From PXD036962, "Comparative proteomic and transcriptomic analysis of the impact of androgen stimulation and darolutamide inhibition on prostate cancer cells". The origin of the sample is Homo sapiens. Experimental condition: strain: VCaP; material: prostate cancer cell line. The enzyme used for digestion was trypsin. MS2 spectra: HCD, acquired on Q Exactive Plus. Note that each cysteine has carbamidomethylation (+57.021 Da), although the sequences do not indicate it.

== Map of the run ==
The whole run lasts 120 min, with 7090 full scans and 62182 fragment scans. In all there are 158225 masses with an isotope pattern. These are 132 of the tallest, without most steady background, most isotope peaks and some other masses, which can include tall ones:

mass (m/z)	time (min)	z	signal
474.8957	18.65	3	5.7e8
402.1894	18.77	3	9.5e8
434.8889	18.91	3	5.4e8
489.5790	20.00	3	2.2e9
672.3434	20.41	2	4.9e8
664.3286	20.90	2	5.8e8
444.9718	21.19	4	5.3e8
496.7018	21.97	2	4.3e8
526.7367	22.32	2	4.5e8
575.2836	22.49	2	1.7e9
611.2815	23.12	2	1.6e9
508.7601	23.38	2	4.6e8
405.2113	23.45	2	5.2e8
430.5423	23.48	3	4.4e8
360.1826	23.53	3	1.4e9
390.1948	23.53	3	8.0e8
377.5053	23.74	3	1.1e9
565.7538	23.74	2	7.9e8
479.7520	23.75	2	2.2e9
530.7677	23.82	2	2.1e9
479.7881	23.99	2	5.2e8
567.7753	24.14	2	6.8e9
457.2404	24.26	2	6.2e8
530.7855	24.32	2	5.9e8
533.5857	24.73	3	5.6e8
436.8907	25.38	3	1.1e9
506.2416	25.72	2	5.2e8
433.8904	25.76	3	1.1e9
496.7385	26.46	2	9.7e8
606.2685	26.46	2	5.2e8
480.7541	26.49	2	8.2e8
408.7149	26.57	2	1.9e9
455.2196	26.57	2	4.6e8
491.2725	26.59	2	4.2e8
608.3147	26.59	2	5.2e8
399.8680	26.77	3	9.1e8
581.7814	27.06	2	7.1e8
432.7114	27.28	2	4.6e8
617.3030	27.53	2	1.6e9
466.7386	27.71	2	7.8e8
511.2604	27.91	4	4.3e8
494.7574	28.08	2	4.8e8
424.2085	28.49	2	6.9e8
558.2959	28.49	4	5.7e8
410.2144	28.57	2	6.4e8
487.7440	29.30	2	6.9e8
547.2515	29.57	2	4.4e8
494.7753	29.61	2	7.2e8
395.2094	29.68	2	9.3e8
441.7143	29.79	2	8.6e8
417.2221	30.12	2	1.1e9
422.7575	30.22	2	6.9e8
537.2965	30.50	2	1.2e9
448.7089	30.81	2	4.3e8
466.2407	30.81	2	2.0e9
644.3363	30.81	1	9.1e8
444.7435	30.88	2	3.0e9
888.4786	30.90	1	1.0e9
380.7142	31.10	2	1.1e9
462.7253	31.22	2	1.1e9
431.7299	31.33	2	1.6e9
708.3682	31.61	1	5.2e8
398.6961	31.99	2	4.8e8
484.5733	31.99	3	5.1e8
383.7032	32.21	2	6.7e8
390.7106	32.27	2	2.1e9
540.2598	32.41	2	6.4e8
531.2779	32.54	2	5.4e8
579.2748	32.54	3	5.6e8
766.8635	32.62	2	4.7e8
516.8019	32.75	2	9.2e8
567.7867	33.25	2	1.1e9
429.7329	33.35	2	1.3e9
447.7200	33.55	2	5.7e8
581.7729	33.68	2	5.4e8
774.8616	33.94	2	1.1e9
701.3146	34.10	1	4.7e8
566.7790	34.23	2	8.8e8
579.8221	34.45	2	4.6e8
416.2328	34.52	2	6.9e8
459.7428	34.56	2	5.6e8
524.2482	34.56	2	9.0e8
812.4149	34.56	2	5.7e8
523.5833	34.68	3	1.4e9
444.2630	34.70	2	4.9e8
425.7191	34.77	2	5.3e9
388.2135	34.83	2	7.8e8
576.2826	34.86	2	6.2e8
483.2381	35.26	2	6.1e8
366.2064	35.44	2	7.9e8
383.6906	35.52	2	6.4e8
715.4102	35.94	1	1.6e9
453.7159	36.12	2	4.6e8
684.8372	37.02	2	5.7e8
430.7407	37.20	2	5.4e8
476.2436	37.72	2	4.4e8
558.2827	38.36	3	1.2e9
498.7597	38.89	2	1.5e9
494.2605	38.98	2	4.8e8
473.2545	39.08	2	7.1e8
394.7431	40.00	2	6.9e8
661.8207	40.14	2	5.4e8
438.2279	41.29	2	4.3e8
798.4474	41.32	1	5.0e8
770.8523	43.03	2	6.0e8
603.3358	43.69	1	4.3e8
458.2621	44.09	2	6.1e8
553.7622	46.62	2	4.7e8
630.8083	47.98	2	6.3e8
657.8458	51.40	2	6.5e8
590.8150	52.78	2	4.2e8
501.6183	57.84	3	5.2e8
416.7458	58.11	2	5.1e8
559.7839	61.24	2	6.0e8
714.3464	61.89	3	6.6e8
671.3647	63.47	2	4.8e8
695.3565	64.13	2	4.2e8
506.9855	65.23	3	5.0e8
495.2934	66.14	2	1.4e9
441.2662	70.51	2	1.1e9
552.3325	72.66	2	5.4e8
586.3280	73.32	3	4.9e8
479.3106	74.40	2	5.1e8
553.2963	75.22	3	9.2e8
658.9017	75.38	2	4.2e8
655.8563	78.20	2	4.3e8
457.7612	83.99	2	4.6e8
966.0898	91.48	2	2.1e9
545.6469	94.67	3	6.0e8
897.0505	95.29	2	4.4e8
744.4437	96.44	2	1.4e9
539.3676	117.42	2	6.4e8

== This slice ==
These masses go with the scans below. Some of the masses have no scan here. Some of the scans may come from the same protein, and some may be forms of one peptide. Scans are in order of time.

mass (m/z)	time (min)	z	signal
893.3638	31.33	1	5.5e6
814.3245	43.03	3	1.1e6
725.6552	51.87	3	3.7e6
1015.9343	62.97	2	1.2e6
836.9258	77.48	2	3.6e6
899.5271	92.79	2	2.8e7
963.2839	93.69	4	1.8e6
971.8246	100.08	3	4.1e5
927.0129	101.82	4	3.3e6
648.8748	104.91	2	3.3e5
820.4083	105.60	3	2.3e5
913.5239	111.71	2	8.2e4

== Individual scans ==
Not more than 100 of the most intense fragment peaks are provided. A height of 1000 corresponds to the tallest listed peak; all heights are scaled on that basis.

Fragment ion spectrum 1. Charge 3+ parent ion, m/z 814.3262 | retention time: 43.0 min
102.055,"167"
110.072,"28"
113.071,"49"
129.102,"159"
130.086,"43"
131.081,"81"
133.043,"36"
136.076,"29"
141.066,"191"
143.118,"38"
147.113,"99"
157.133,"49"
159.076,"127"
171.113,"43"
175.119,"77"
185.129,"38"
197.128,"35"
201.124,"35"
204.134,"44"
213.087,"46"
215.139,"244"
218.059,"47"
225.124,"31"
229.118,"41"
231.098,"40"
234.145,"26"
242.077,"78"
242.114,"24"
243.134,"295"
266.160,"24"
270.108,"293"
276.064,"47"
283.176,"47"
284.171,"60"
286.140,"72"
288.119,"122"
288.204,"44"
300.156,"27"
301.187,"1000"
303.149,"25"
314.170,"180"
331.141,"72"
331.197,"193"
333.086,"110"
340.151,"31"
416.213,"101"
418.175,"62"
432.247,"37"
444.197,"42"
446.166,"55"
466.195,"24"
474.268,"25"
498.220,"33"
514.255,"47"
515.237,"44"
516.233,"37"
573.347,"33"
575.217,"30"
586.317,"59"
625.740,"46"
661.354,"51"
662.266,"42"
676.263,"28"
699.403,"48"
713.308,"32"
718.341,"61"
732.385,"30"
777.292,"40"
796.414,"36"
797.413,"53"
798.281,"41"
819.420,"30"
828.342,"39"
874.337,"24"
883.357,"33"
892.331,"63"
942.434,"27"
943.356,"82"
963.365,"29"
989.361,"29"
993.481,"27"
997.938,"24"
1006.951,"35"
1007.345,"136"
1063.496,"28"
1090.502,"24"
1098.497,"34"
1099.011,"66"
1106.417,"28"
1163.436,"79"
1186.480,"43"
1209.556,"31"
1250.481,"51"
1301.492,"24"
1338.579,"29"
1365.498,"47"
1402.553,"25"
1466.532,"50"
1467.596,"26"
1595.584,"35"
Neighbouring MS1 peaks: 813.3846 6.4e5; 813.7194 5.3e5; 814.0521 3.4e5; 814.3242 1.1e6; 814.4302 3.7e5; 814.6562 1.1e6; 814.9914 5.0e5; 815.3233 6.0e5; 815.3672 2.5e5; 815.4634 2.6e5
Proposed sequence: GTELDCGIETDSGVDDDM(+15.99)ACHK
Posterior probability: 0.99
Other contenders: -
Source protein: Caspase-3 (CASP3, P42574)
Peak assignments:
| m/z | ion |
|---|---|
| 102.055 | imm(E) |
| 110.072 | imm(H) |
| 129.102 | y1-18 |
| 130.086 | y1-17 |
| 131.081 | a2 |
| 133.043 | imm(C(cam)) |
| 141.066 | b2-18 |
| 147.113 | y1 |
| 159.076 | b2 |
| 266.160 | y2-18 |
| 270.108 | b3-18 |
| 284.171 | y2 |
| 288.119 | b3 |
| 300.156 | internal GIE |
| 331.141 | internal CGI |
| 333.086 | internal DCG |
| 444.197 | y3 |
| 446.166 | internal LDCG |
| 498.220 | b5-18 |
| 515.237 | y4 |
| 516.233 | b5 |
| 625.740 | y11^2+ |
| 662.266 | y5 |
| 676.263 | b6 |
| 777.292 | y6 |
| 828.342 | b8-18 |
| 874.337 | y16-18^2+ |
| 883.357 | y16^2+ |
| 892.331 | y7 |
| 943.356 | y8-64 |
| 963.365 | y17^2+ |
| 989.361 | y8-18 |
| 1007.345 | y8 |
| 1106.417 | y9 |
| 1163.436 | y10 |
| 1186.480 | y11-64 |
| 1250.481 | y11 |
| 1365.498 | y12 |
| 1402.553 | y13-64 |
| 1466.532 | y13 |
| 1595.584 | y14 |

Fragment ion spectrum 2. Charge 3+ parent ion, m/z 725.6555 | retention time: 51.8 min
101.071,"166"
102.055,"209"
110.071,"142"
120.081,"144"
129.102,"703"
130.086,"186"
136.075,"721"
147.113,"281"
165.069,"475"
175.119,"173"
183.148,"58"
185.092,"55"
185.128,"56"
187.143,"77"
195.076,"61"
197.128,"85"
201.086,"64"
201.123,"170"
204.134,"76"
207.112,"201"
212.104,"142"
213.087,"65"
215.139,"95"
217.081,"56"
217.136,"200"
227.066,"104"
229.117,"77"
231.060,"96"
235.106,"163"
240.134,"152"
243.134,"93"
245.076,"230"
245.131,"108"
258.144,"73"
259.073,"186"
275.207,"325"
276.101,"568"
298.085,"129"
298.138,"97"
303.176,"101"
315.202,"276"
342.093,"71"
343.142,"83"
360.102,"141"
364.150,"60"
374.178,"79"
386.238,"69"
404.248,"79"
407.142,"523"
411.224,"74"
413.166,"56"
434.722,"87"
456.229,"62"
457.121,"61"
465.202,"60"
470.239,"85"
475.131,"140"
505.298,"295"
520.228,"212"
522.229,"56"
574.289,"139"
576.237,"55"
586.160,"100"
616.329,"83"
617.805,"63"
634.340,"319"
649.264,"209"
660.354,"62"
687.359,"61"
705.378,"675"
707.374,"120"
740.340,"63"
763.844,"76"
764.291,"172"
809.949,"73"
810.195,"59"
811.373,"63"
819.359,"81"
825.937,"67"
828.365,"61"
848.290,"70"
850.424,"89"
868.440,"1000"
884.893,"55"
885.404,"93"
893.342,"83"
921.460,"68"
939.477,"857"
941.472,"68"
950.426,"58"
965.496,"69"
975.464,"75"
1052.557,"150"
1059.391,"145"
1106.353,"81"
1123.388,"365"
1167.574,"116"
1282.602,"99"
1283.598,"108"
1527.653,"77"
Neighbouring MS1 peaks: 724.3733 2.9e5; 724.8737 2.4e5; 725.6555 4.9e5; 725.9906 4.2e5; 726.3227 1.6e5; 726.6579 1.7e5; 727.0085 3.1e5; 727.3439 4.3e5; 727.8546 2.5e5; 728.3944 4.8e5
Proposed sequence: M(+15.99)QMLEDEDDLAYAETEKK
Posterior probability: 0.99
Other contenders: -
Source protein: Cytoplasmic dynein 1 heavy chain 1 (DYNC1H1, Q14204)
Peak assignments:
| m/z | ion |
|---|---|
| 101.071 | imm(Q) |
| 102.055 | imm(E) |
| 129.102 | y1-18 |
| 130.086 | y1-17 |
| 136.075 | imm(Y) |
| 147.113 | y1 |
| 185.128 | internal LA |
| 201.086 | internal AE |
| 201.123 | internal DL-28 |
| 207.112 | internal AY-28 |
| 212.104 | b2-64 |
| 215.139 | internal LE-28 |
| 217.081 | internal ED-28 |
| 217.136 | internal ML-28 |
| 227.066 | internal ED-18 |
| 229.117 | internal DL |
| 231.060 | internal DD |
| 235.106 | internal AY |
| 240.134 | internal EK-18 |
| 243.134 | internal LE |
| 245.076 | internal ED |
| 245.131 | internal ML |
| 258.144 | internal EK |
| 259.073 | b2-17 |
| 275.207 | y2 |
| 276.101 | b2 |
| 342.093 | internal DED-18 |
| 343.142 | b3-64 |
| 360.102 | internal DED |
| 364.150 | internal YAE |
| 386.238 | y3-18 |
| 404.248 | y3 |
| 407.142 | b3 |
| 434.722 | y7^2+ |
| 456.229 | b4-64 |
| 470.239 | y8^2+ |
| 475.131 | internal DEDD |
| 505.298 | y4 |
| 520.228 | b4 |
| 616.329 | y5-18 |
| 634.340 | y5 |
| 649.264 | b5 |
| 687.359 | y6-18 |
| 705.378 | y6 |
| 763.844 | y13^2+ |
| 764.291 | b6 |
| 819.359 | y14-18^2+ |
| 828.365 | y14^2+ |
| 850.424 | y7-18 |
| 868.440 | y7 |
| 893.342 | b7 |
| 921.460 | y8-18 |
| 939.477 | y8 |
| 950.426 | y16^2+ |
| 1052.557 | y9 |
| 1059.391 | b9-64 |
| 1106.353 | b9-17 |
| 1123.388 | b9 |
| 1167.574 | y10 |
| 1282.602 | y11 |
| 1283.598 | y11 M+1 |

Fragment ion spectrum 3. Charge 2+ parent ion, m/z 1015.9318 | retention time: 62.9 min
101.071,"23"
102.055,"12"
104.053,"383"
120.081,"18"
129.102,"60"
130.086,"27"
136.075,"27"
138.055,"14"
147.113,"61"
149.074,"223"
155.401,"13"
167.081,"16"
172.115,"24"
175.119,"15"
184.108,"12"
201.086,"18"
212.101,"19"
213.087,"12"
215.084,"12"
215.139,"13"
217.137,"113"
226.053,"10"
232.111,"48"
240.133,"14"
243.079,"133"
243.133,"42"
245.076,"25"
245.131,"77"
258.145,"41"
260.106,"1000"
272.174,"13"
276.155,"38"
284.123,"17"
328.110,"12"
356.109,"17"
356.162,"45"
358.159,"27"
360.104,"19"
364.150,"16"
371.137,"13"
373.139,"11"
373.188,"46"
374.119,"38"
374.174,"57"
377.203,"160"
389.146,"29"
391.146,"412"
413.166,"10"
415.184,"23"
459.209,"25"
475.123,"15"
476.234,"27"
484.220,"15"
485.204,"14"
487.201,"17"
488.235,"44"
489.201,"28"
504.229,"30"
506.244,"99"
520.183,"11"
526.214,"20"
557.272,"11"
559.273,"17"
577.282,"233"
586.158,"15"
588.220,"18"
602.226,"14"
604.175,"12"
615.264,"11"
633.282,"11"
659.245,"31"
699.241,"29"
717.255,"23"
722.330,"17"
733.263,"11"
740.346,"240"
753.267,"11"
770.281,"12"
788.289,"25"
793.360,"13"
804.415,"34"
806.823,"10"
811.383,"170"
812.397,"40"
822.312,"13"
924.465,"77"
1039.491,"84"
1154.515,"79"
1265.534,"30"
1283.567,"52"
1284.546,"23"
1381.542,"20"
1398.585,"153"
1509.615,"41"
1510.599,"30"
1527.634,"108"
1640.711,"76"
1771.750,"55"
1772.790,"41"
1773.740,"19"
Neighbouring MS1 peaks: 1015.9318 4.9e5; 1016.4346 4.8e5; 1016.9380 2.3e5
Proposed sequence: MQMLEDEDDLAYAETEK
Posterior probability: 0.99
Other contenders: -
Source protein: Cytoplasmic dynein 1 heavy chain 1 (DYNC1H1, Q14204)
Peak assignments:
| m/z | ion |
|---|---|
| 101.071 | imm(Q) |
| 102.055 | imm(E) |
| 104.053 | imm(M) |
| 129.102 | y1-18 |
| 130.086 | y1-17 |
| 136.075 | imm(Y) |
| 147.113 | y1 |
| 201.086 | internal AE |
| 215.139 | internal LE-28 |
| 217.137 | internal ML-28 |
| 232.111 | a2 |
| 243.079 | b2-17 |
| 243.133 | internal LE |
| 245.076 | internal ED |
| 245.131 | internal ML |
| 258.145 | y2-18 |
| 260.106 | b2 |
| 276.155 | y2 |
| 356.162 | internal MLE-18 |
| 358.159 | internal LED |
| 360.104 | internal DED |
| 364.150 | internal YAE |
| 373.139 | b3-18 |
| 373.188 | internal QML |
| 374.119 | b3-17 |
| 374.174 | internal MLE |
| 377.203 | y3 |
| 391.146 | b3 |
| 415.184 | internal DDLA |
| 476.234 | a4 |
| 487.201 | b4-17 |
| 488.235 | y4-18 |
| 489.201 | internal MLED |
| 504.229 | b4 |
| 506.244 | y4 |
| 559.273 | y5-18 |
| 577.282 | y5 |
| 615.264 | b5-18 |
| 722.330 | y6-18 |
| 740.346 | y6 |
| 811.383 | y7 |
| 924.465 | y8 |
| 1039.491 | y9 |
| 1154.515 | y10 |
| 1283.567 | y11 |
| 1398.585 | y12 |
| 1509.615 | y13-18 |
| 1510.599 | y13-17 |
| 1527.634 | y13 |
| 1640.711 | y14 |
| 1771.750 | y15 |

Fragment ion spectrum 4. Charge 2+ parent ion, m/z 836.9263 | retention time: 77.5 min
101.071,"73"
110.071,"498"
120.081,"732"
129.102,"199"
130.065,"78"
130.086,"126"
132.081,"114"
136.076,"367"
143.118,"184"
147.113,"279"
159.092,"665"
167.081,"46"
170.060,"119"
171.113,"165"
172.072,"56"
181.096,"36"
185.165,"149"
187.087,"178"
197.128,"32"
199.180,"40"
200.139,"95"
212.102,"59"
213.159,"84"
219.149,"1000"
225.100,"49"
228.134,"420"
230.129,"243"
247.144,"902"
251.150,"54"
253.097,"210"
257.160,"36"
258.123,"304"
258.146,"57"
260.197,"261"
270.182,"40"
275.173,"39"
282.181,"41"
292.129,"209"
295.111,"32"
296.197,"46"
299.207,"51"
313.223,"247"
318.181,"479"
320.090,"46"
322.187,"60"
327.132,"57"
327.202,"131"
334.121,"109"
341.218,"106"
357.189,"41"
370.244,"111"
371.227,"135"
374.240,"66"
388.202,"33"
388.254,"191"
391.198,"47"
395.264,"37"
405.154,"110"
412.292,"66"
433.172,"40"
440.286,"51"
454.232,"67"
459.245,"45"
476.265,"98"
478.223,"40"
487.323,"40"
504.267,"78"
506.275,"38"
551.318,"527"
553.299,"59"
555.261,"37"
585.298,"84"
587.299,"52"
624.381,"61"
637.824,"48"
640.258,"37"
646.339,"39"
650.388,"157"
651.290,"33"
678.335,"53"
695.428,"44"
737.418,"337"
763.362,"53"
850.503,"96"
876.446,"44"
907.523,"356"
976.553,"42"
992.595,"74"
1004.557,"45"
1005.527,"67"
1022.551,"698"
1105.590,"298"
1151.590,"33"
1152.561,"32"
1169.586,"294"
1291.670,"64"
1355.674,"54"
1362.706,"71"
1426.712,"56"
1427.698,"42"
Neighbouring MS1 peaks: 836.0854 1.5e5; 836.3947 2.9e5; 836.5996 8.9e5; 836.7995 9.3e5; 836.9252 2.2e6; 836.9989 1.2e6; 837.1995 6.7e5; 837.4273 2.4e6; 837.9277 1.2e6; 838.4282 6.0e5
Proposed sequence: FVAWM(+15.99)N(+0.98)GLSVYQIK
Posterior probability: 0.99
Other contenders: -
Source protein: Cytoplasmic dynein 1 heavy chain 1 (DYNC1H1, Q14204)
Peak assignments:
| m/z | ion |
|---|---|
| 101.071 | imm(Q) |
| 120.081 | imm(F) |
| 129.102 | y1-18 |
| 130.086 | y1-17 |
| 136.076 | imm(Y) |
| 143.118 | internal VA-28 |
| 147.113 | y1 |
| 159.092 | imm(W) |
| 171.113 | internal VA |
| 219.149 | a2 |
| 230.129 | internal AW-28 |
| 247.144 | b2 |
| 258.123 | internal AW |
| 258.146 | internal GLS |
| 260.197 | y2 |
| 292.129 | internal YQ |
| 318.181 | b3 |
| 320.090 | internal M(+15.99)N(+0.98)G |
| 334.121 | internal WM(+15.99) |
| 357.189 | internal VAW |
| 370.244 | y3-18 |
| 371.227 | y3-17 |
| 388.254 | y3 |
| 391.198 | internal VYQ |
| 433.172 | internal M(+15.99)N(+0.98)GL |
| 551.318 | y4 |
| 553.299 | y10-64^2+ |
| 585.298 | y10^2+ |
| 587.299 | b5-64 |
| 646.339 | y11-64^2+ |
| 650.388 | y5 |
| 651.290 | b5 |
| 678.335 | y11^2+ |
| 737.418 | y6 |
| 850.503 | y7 |
| 907.523 | y8 |
| 1005.527 | y9-17 |
| 1022.551 | y9 |
| 1105.590 | y10-64 |
| 1152.561 | y10-17 |
| 1169.586 | y10 |
| 1291.670 | y11-64 |
| 1355.674 | y11 |
| 1362.706 | y12-64 |
| 1426.712 | y12 |

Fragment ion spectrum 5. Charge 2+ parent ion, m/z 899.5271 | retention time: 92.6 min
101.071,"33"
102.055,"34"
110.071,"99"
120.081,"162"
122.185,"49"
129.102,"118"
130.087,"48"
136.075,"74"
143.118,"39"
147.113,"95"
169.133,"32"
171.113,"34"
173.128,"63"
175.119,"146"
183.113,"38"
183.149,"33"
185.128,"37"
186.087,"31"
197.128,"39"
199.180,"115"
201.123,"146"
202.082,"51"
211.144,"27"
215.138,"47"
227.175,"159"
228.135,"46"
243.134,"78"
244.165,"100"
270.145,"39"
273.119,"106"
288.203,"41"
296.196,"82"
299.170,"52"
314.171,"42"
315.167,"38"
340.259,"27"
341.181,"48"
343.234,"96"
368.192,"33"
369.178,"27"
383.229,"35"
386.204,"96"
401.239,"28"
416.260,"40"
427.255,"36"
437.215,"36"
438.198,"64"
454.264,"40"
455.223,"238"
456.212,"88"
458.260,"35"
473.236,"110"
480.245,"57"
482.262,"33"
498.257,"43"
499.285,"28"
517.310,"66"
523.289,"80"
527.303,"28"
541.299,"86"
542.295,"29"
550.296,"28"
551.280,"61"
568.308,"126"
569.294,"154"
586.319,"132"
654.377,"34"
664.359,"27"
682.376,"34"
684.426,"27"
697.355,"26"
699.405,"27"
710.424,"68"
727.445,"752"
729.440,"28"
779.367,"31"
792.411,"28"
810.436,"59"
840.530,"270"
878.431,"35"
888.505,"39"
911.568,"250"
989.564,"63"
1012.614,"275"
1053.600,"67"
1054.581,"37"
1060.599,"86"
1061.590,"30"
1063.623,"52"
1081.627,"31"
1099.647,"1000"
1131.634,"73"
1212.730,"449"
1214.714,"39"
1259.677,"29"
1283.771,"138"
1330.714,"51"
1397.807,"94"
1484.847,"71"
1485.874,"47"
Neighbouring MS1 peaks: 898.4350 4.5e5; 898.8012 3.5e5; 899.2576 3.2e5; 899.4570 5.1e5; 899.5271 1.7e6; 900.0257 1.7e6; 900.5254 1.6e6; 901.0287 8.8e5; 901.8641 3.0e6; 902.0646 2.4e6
Proposed sequence: LSLSNAISTALPLTQLR
Posterior probability: 0.99
Other contenders: -
Source protein: Cytoplasmic dynein 1 heavy chain 1 (DYNC1H1, Q14204)
Peak assignments:
| m/z | ion |
|---|---|
| 101.071 | imm(Q) |
| 173.128 | a2 |
| 175.119 | y1 |
| 183.113 | b2-18 |
| 183.149 | internal LP-28 |
| 185.128 | internal AI |
| 186.087 | internal NA |
| 197.128 | internal LT-18 |
| 201.123 | b2 |
| 202.082 | internal SN |
| 211.144 | internal LP |
| 215.138 | internal LT |
| 273.119 | internal SNA |
| 288.203 | y2 |
| 296.196 | b3-18 |
| 299.170 | internal NAI |
| 315.167 | internal LSN |
| 383.229 | b4-18 |
| 386.204 | internal LSNA |
| 401.239 | b4 |
| 416.260 | y3 |
| 498.257 | b5-17 |
| 517.310 | y4 |
| 568.308 | b6-18 |
| 569.294 | b6-17 |
| 586.319 | b6 |
| 682.376 | b7-17 |
| 699.405 | b7 |
| 710.424 | y6-17 |
| 727.445 | y6 |
| 840.530 | y7 |
| 911.568 | y8 |
| 1012.614 | y9 |
| 1053.600 | b11-18 |
| 1054.581 | b11-17 |
| 1081.627 | y10-18 |
| 1099.647 | y10 |
| 1212.730 | y11 |
| 1283.771 | y12 |
| 1397.807 | y13 |
| 1484.847 | y14 |
Probable co-eluting peptide: LLLEAQAATGFLLDPVK, 2+, precursor 900.02. Ions: y1 147.113, b2 227.175, b3 340.259, y3 343.234, y4 458.260, y6 684.426, y9 989.564, y10 1060.599, y11 1131.634

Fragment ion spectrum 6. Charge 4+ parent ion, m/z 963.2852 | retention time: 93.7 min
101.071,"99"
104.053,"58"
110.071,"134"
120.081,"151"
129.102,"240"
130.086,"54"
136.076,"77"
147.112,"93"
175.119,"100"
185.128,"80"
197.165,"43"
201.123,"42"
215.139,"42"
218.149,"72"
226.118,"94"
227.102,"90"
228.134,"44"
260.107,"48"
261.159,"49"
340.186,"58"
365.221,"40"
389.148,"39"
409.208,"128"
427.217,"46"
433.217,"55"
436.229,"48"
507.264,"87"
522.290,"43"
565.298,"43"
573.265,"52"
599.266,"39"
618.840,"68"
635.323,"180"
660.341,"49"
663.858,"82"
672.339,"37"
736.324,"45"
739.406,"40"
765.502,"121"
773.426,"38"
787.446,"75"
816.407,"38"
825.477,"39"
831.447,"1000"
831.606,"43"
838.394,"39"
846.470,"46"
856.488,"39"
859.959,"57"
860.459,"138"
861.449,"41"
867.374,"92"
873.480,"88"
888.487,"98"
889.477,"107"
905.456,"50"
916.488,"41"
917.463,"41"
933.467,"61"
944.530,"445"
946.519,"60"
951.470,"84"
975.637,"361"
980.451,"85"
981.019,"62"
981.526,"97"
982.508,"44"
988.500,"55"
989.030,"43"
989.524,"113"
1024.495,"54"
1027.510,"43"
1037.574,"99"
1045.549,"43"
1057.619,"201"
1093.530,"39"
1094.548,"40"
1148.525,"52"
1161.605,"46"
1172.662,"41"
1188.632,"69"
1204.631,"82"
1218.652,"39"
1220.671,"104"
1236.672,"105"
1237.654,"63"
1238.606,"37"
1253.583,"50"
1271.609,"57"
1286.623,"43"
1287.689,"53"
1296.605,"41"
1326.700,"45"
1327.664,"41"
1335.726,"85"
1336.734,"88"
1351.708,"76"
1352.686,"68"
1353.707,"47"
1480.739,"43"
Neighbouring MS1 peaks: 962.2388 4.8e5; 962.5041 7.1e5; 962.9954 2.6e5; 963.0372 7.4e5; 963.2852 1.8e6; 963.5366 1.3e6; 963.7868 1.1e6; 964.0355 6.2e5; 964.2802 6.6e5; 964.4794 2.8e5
Proposed sequence: KIAELEMGLLHLQQNIEIPEISLPIHPM(+15.99)ITNVAK selected as M+1
Posterior probability: 0.50
Other contenders: KIAELEMGLLHLQ(+0.98)QNIEIPEISLPIHPM(+15.99)ITNVAK 0.05
Source protein: Cytoplasmic dynein 1 heavy chain 1 (DYNC1H1, Q14204), if the peptide is right
Peak assignments (best match):
| m/z | ion |
|---|---|
| 101.071 | imm(Q) |
| 104.053 | imm(M) |
| 110.071 | imm(H) |
| 129.102 | y1-18 |
| 130.086 | y1-17 |
| 147.112 | y1 |
| 201.123 | y2-17 |
| 218.149 | y2 |
| 340.186 | internal EIP |
| 427.217 | internal PEIS |
| 507.264 | internal HLQQ |
| 573.265 | internal PM(+15.99)ITN |
| 618.840 | y11^2+ |
| 672.339 | internal PM(+15.99)ITNV |
| 825.477 | y8-64 |
| 831.447 | y15-17^2+ |
| 856.488 | y16-64^2+ |
| 859.959 | b15^2+ |
| 860.459 | b15^2+ M+1 |
| 888.487 | y16^2+ |
| 889.477 | y8 |
| 981.019 | b17^2+ |
| 981.526 | b17^2+ M+1 |
| 1037.574 | b18^2+ |
| 1218.652 | b11-17 |
| 1236.672 | y11 |

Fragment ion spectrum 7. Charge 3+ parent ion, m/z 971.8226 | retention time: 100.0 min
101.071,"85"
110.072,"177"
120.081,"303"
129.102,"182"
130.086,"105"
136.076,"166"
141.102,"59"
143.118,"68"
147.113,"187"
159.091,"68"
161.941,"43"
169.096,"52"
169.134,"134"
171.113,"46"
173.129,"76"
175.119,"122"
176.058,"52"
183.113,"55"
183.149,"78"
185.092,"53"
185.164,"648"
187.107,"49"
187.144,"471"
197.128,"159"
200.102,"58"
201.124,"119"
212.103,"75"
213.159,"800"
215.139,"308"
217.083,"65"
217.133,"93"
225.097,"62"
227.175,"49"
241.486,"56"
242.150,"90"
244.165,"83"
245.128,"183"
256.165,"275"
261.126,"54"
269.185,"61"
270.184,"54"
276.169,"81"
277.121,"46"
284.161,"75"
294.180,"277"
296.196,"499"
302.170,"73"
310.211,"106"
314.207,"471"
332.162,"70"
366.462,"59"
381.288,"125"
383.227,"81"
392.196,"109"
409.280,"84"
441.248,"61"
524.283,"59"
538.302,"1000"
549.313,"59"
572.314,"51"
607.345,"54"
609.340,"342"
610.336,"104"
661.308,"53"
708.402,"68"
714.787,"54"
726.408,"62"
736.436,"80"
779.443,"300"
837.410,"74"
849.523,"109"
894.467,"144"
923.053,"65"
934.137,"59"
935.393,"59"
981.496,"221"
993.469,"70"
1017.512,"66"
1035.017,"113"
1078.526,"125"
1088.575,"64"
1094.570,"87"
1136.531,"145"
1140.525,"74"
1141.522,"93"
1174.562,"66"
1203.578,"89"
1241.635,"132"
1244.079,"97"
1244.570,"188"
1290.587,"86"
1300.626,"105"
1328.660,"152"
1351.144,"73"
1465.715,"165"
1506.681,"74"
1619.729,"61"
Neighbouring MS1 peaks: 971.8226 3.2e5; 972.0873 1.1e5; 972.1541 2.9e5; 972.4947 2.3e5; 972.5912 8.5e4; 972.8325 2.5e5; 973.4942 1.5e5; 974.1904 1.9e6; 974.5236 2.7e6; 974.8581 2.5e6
Proposed sequence: VLTLSEDSPYETLHSFISN(+0.98)AVAPFFK
Posterior probability: 0.99
Other contenders: -
Source protein: Cytoplasmic dynein 1 heavy chain 1 (DYNC1H1, Q14204)
Peak assignments:
| m/z | ion |
|---|---|
| 110.072 | imm(H) |
| 120.081 | imm(F) |
| 129.102 | y1-18 |
| 130.086 | y1-17 |
| 136.076 | imm(Y) |
| 141.102 | internal AP-28 |
| 143.118 | internal AV-28 |
| 147.113 | y1 |
| 169.096 | internal AP |
| 171.113 | internal AV |
| 173.129 | internal LS-28 |
| 183.113 | internal LS-18 |
| 185.092 | internal SP |
| 185.164 | a2 |
| 187.144 | internal LT-28 |
| 197.128 | internal LT-18 |
| 201.124 | internal LS |
| 213.159 | b2 |
| 215.139 | internal LT |
| 217.083 | internal SE |
| 217.133 | internal PF-28 |
| 225.097 | internal HS |
| 242.150 | internal AVA |
| 245.128 | internal PF |
| 276.169 | y2-18 |
| 284.161 | internal TLS-18 |
| 294.180 | y2 |
| 296.196 | b3-18 |
| 302.170 | internal TLS |
| 314.207 | b3 |
| 392.196 | internal PFF |
| 409.280 | b4-18 |
| 441.248 | y3 |
| 538.302 | y4 |
| 609.340 | y5 |
| 708.402 | y6 |
| 779.443 | y7 |
| 894.467 | y8 |
| 981.496 | y9 |
| 1035.017 | y18^2+ |
| 1078.526 | y19^2+ |
| 1094.570 | y10 |
| 1241.635 | y11 |
| 1244.079 | y22^2+ |
| 1244.570 | y22^2+ M+1 |
| 1300.626 | y23^2+ |
| 1351.144 | y24^2+ |

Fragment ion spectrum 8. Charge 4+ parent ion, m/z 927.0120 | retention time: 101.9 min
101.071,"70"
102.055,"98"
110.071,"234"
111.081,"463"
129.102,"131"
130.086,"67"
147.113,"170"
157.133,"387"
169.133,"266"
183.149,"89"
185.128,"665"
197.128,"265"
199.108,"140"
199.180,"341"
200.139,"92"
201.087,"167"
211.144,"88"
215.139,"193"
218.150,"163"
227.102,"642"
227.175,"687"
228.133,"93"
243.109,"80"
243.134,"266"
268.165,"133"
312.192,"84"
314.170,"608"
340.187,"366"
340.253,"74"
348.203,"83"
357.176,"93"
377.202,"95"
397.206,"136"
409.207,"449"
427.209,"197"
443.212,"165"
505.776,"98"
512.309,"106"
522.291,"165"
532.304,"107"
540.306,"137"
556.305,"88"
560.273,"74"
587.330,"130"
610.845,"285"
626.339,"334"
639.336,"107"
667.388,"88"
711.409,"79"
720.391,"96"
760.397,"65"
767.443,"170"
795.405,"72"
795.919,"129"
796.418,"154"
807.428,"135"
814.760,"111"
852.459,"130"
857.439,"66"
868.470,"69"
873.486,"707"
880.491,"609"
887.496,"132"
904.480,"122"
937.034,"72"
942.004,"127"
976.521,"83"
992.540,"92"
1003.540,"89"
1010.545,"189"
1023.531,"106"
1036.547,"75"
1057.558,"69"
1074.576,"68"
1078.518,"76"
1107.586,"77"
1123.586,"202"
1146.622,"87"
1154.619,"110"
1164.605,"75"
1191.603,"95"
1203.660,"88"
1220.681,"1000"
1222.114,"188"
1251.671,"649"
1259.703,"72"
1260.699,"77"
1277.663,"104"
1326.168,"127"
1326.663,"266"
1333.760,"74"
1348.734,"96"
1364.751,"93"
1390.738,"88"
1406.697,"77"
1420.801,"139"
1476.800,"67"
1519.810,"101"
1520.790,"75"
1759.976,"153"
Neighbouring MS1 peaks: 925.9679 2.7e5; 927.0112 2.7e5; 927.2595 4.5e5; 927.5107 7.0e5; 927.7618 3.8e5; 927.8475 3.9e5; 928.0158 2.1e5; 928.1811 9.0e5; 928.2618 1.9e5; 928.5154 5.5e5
Proposed sequence: IAELEMGLLHLQQNIEIPEISLPIHPMITNVAK
Posterior probability: 0.99
Other contenders: -
Source protein: Cytoplasmic dynein 1 heavy chain 1 (DYNC1H1, Q14204)
Peak assignments:
| m/z | ion |
|---|---|
| 101.071 | imm(Q) |
| 102.055 | imm(E) |
| 110.071 | imm(H) |
| 129.102 | y1-18 |
| 130.086 | y1-17 |
| 147.113 | y1 |
| 157.133 | a2 |
| 185.128 | b2 |
| 200.139 | y2-18 |
| 218.150 | y2 |
| 314.170 | b3 |
| 340.187 | internal EIP |
| 348.203 | internal PIH |
| 357.176 | internal NIE |
| 443.212 | internal AELE |
| 505.776 | y9^2+ |
| 532.304 | y5 |
| 540.306 | internal PEISL |
| 587.330 | y16^3+ |
| 610.845 | b11^2+ |
| 667.388 | y12^2+ |
| 767.443 | y14^2+ |
| 795.919 | b14^2+ |
| 796.418 | b14^2+ M+1 |
| 852.459 | b15^2+ |
| 857.439 | b8 |
| 873.486 | y8 |
| 880.491 | y16^2+ |
| 937.034 | y17^2+ |
| 992.540 | y9-18 |
| 1010.545 | y9 |
| 1107.586 | b10 |
| 1203.660 | y11-17 |
| 1220.681 | b11 |
| 1333.760 | y12 |
| 1348.734 | b12 |
| 1420.801 | y13 |
| 1476.800 | b13 |
| 1759.976 | y16 |
Probable co-eluting peptide: LLLPVAEYFSGVQLPPHLSPFVTEK, 3+, precursor 927.85. Ions: b2 227.175, y3 377.202, y6 720.391, y7 807.428, y10 1154.619, y11 1251.671, y12 1364.751

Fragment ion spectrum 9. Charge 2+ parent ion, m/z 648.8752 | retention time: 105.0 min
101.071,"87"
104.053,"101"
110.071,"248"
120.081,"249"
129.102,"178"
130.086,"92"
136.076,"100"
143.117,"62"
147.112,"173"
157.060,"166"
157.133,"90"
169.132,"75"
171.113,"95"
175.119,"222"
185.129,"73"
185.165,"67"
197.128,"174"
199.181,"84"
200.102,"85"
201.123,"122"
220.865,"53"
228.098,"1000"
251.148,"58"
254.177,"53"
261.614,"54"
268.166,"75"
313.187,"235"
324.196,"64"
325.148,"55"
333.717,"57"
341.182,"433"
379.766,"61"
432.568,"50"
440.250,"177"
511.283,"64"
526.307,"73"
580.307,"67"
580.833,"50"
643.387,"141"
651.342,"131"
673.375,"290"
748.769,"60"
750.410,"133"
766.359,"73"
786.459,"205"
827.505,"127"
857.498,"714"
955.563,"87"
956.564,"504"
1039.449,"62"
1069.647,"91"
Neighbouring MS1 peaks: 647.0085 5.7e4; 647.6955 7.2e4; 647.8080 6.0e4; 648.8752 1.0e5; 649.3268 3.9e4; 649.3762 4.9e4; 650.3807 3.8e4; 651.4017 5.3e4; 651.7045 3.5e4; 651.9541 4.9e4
Proposed sequence: (+27.99)-QALVAIFTHLR
Posterior probability: 0.90
Other contenders: -
Source protein: Cytoplasmic dynein 1 heavy chain 1 (DYNC1H1, Q14204)
Peak assignments:
| m/z | ion |
|---|---|
| 101.071 | imm(Q) |
| 110.071 | imm(H) |
| 120.081 | imm(F) |
| 143.117 | internal VA-28 |
| 157.060 | b1 |
| 157.133 | internal AL-28 |
| 171.113 | internal VA |
| 175.119 | y1 |
| 185.129 | internal AL |
| 200.102 | a2 |
| 228.098 | b2 |
| 251.148 | internal HL |
| 313.187 | a3 |
| 341.182 | b3 |
| 440.250 | b4 |
| 511.283 | b5 |
| 526.307 | y4 |
| 673.375 | y5 |
| 786.459 | y6 |
| 857.498 | y7 |
| 956.564 | y8 |
| 1069.647 | y9 |

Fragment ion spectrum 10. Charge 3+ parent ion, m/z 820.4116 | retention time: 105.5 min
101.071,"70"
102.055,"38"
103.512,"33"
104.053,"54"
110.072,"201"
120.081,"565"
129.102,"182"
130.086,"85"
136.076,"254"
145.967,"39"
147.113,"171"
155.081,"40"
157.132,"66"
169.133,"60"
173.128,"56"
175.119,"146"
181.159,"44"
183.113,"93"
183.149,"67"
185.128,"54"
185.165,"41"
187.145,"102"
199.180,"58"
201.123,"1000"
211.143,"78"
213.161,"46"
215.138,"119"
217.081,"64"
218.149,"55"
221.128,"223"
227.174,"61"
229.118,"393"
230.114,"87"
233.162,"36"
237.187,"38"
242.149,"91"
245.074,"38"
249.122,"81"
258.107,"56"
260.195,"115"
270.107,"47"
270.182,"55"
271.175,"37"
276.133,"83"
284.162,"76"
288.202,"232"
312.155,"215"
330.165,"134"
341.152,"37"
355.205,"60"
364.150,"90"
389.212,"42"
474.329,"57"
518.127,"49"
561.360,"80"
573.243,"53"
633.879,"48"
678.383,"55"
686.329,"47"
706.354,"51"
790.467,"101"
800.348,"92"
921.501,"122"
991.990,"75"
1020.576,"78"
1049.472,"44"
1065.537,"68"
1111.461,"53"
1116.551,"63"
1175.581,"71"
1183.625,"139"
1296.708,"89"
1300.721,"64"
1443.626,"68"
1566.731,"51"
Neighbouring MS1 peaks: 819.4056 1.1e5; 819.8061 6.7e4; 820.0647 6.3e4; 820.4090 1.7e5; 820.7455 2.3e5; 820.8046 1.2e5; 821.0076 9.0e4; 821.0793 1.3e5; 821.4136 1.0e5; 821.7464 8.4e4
Proposed sequence: DLTFDGTFEHLYVMTQSTLLK
Posterior probability: 0.99
Other contenders: -
Source protein: Plexin-B1 (PLXNB1, O43157)
Peak assignments:
| m/z | ion |
|---|---|
| 101.071 | imm(Q) |
| 102.055 | imm(E) |
| 104.053 | imm(M) |
| 110.072 | imm(H) |
| 120.081 | imm(F) |
| 129.102 | y1-18 |
| 130.086 | y1-17 |
| 136.076 | imm(Y) |
| 147.113 | y1 |
| 187.145 | y3^2+ |
| 199.180 | internal LL-28 |
| 201.123 | a2 |
| 215.138 | internal LT |
| 221.128 | internal TF-28 |
| 227.174 | internal LL |
| 229.118 | b2 |
| 230.114 | internal TQ |
| 249.122 | internal TF |
| 260.195 | y2 |
| 312.155 | b3-18 |
| 330.165 | b3 |
| 364.150 | internal TFD |
| 474.329 | y4 |
| 561.360 | y5 |
| 573.243 | b10-18^2+ |
| 790.467 | y7 |
| 921.501 | y8 |
| 991.990 | y17^2+ |
| 1020.576 | y9 |
| 1065.537 | y18^2+ |
| 1183.625 | y10 |
| 1296.708 | y11 |

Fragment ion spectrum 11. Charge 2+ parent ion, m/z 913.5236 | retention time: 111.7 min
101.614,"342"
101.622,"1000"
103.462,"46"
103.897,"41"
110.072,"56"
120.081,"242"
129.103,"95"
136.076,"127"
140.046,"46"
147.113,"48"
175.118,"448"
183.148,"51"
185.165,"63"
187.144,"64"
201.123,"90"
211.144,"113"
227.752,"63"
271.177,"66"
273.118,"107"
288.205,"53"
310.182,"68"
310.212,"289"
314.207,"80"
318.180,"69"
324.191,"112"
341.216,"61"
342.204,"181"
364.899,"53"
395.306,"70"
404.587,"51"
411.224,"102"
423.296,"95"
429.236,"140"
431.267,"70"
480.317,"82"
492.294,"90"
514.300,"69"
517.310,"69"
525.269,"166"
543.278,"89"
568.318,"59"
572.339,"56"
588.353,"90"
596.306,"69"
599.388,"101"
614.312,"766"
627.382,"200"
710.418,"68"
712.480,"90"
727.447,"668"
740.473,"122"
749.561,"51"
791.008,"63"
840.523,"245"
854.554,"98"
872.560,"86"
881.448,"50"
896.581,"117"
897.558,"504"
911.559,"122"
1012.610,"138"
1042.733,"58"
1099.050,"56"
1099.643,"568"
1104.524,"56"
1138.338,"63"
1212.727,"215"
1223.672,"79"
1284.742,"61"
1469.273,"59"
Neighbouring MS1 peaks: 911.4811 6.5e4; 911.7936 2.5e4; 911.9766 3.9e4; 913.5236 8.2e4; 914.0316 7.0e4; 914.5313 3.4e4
Relative to scan 5, the neutral mass is about 27.99 Da heavier. Shared peaks include scan 5's y2, y4, y6, y7, y8, y9, y10 and y11. Shifted by that mass: scan 5's b4 to 429.236, b6 to 614.312.
Proposed sequence: (+27.99)-LSLSNAISTALPLTQLR
Posterior probability: 0.90
Other contenders: -
Source protein: Cytoplasmic dynein 1 heavy chain 1 (DYNC1H1, Q14204)
Peak assignments:
| m/z | ion |
|---|---|
| 175.118 | y1 |
| 183.148 | internal LP-28 |
| 201.123 | a2 |
| 211.144 | internal LP |
| 271.177 | y2-17 |
| 273.118 | internal SNA |
| 288.205 | y2 |
| 314.207 | a3 |
| 324.191 | b3-18 |
| 342.204 | b3 |
| 411.224 | b4-18 |
| 429.236 | b4 |
| 517.310 | y4 |
| 525.269 | b5-18 |
| 543.278 | b5 |
| 596.306 | b6-18 |
| 614.312 | b6 |
| 710.418 | y6-17 |
| 727.447 | y6 |
| 840.523 | y7 |
| 911.559 | y8 |
| 1012.610 | y9 |
| 1099.643 | y10 |
| 1212.727 | y11 |

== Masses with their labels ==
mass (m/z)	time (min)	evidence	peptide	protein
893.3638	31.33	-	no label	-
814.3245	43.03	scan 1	GTELDCGIETDSGVDDDM(+15.99)ACHK	CASP3
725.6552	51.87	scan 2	M(+15.99)QMLEDEDDLAYAETEKK	DYNC1H1
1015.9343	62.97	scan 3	MQMLEDEDDLAYAETEK	DYNC1H1
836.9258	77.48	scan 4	FVAWM(+15.99)N(+0.98)GLSVYQIK	DYNC1H1
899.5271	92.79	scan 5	LSLSNAISTALPLTQLR	DYNC1H1
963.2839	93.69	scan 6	KIAELEMGLLHLQQNIEIPEISLPIHPM(+15.99)ITNVAK selected as M+1 (uncertain)	DYNC1H1, if the peptide is right
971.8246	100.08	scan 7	VLTLSEDSPYETLHSFISN(+0.98)AVAPFFK	DYNC1H1
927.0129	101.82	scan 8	IAELEMGLLHLQQNIEIPEISLPIHPMITNVAK	DYNC1H1
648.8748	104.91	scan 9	(+27.99)-QALVAIFTHLR	DYNC1H1
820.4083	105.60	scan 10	DLTFDGTFEHLYVMTQSTLLK	PLXNB1
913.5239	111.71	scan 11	(+27.99)-LSLSNAISTALPLTQLR	DYNC1H1

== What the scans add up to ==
- Scans 2, 3, 4, 5, 7, 8, 9 and 11: 7 peptides of Cytoplasmic dynein 1 heavy chain 1 (DYNC1H1, Q14204). These scans cover residues 137-162, 186-218, 355-365, 2949-2962, 4346-4363 and 4575-4591 of its 4646 residues. Scan 6 may belong here too.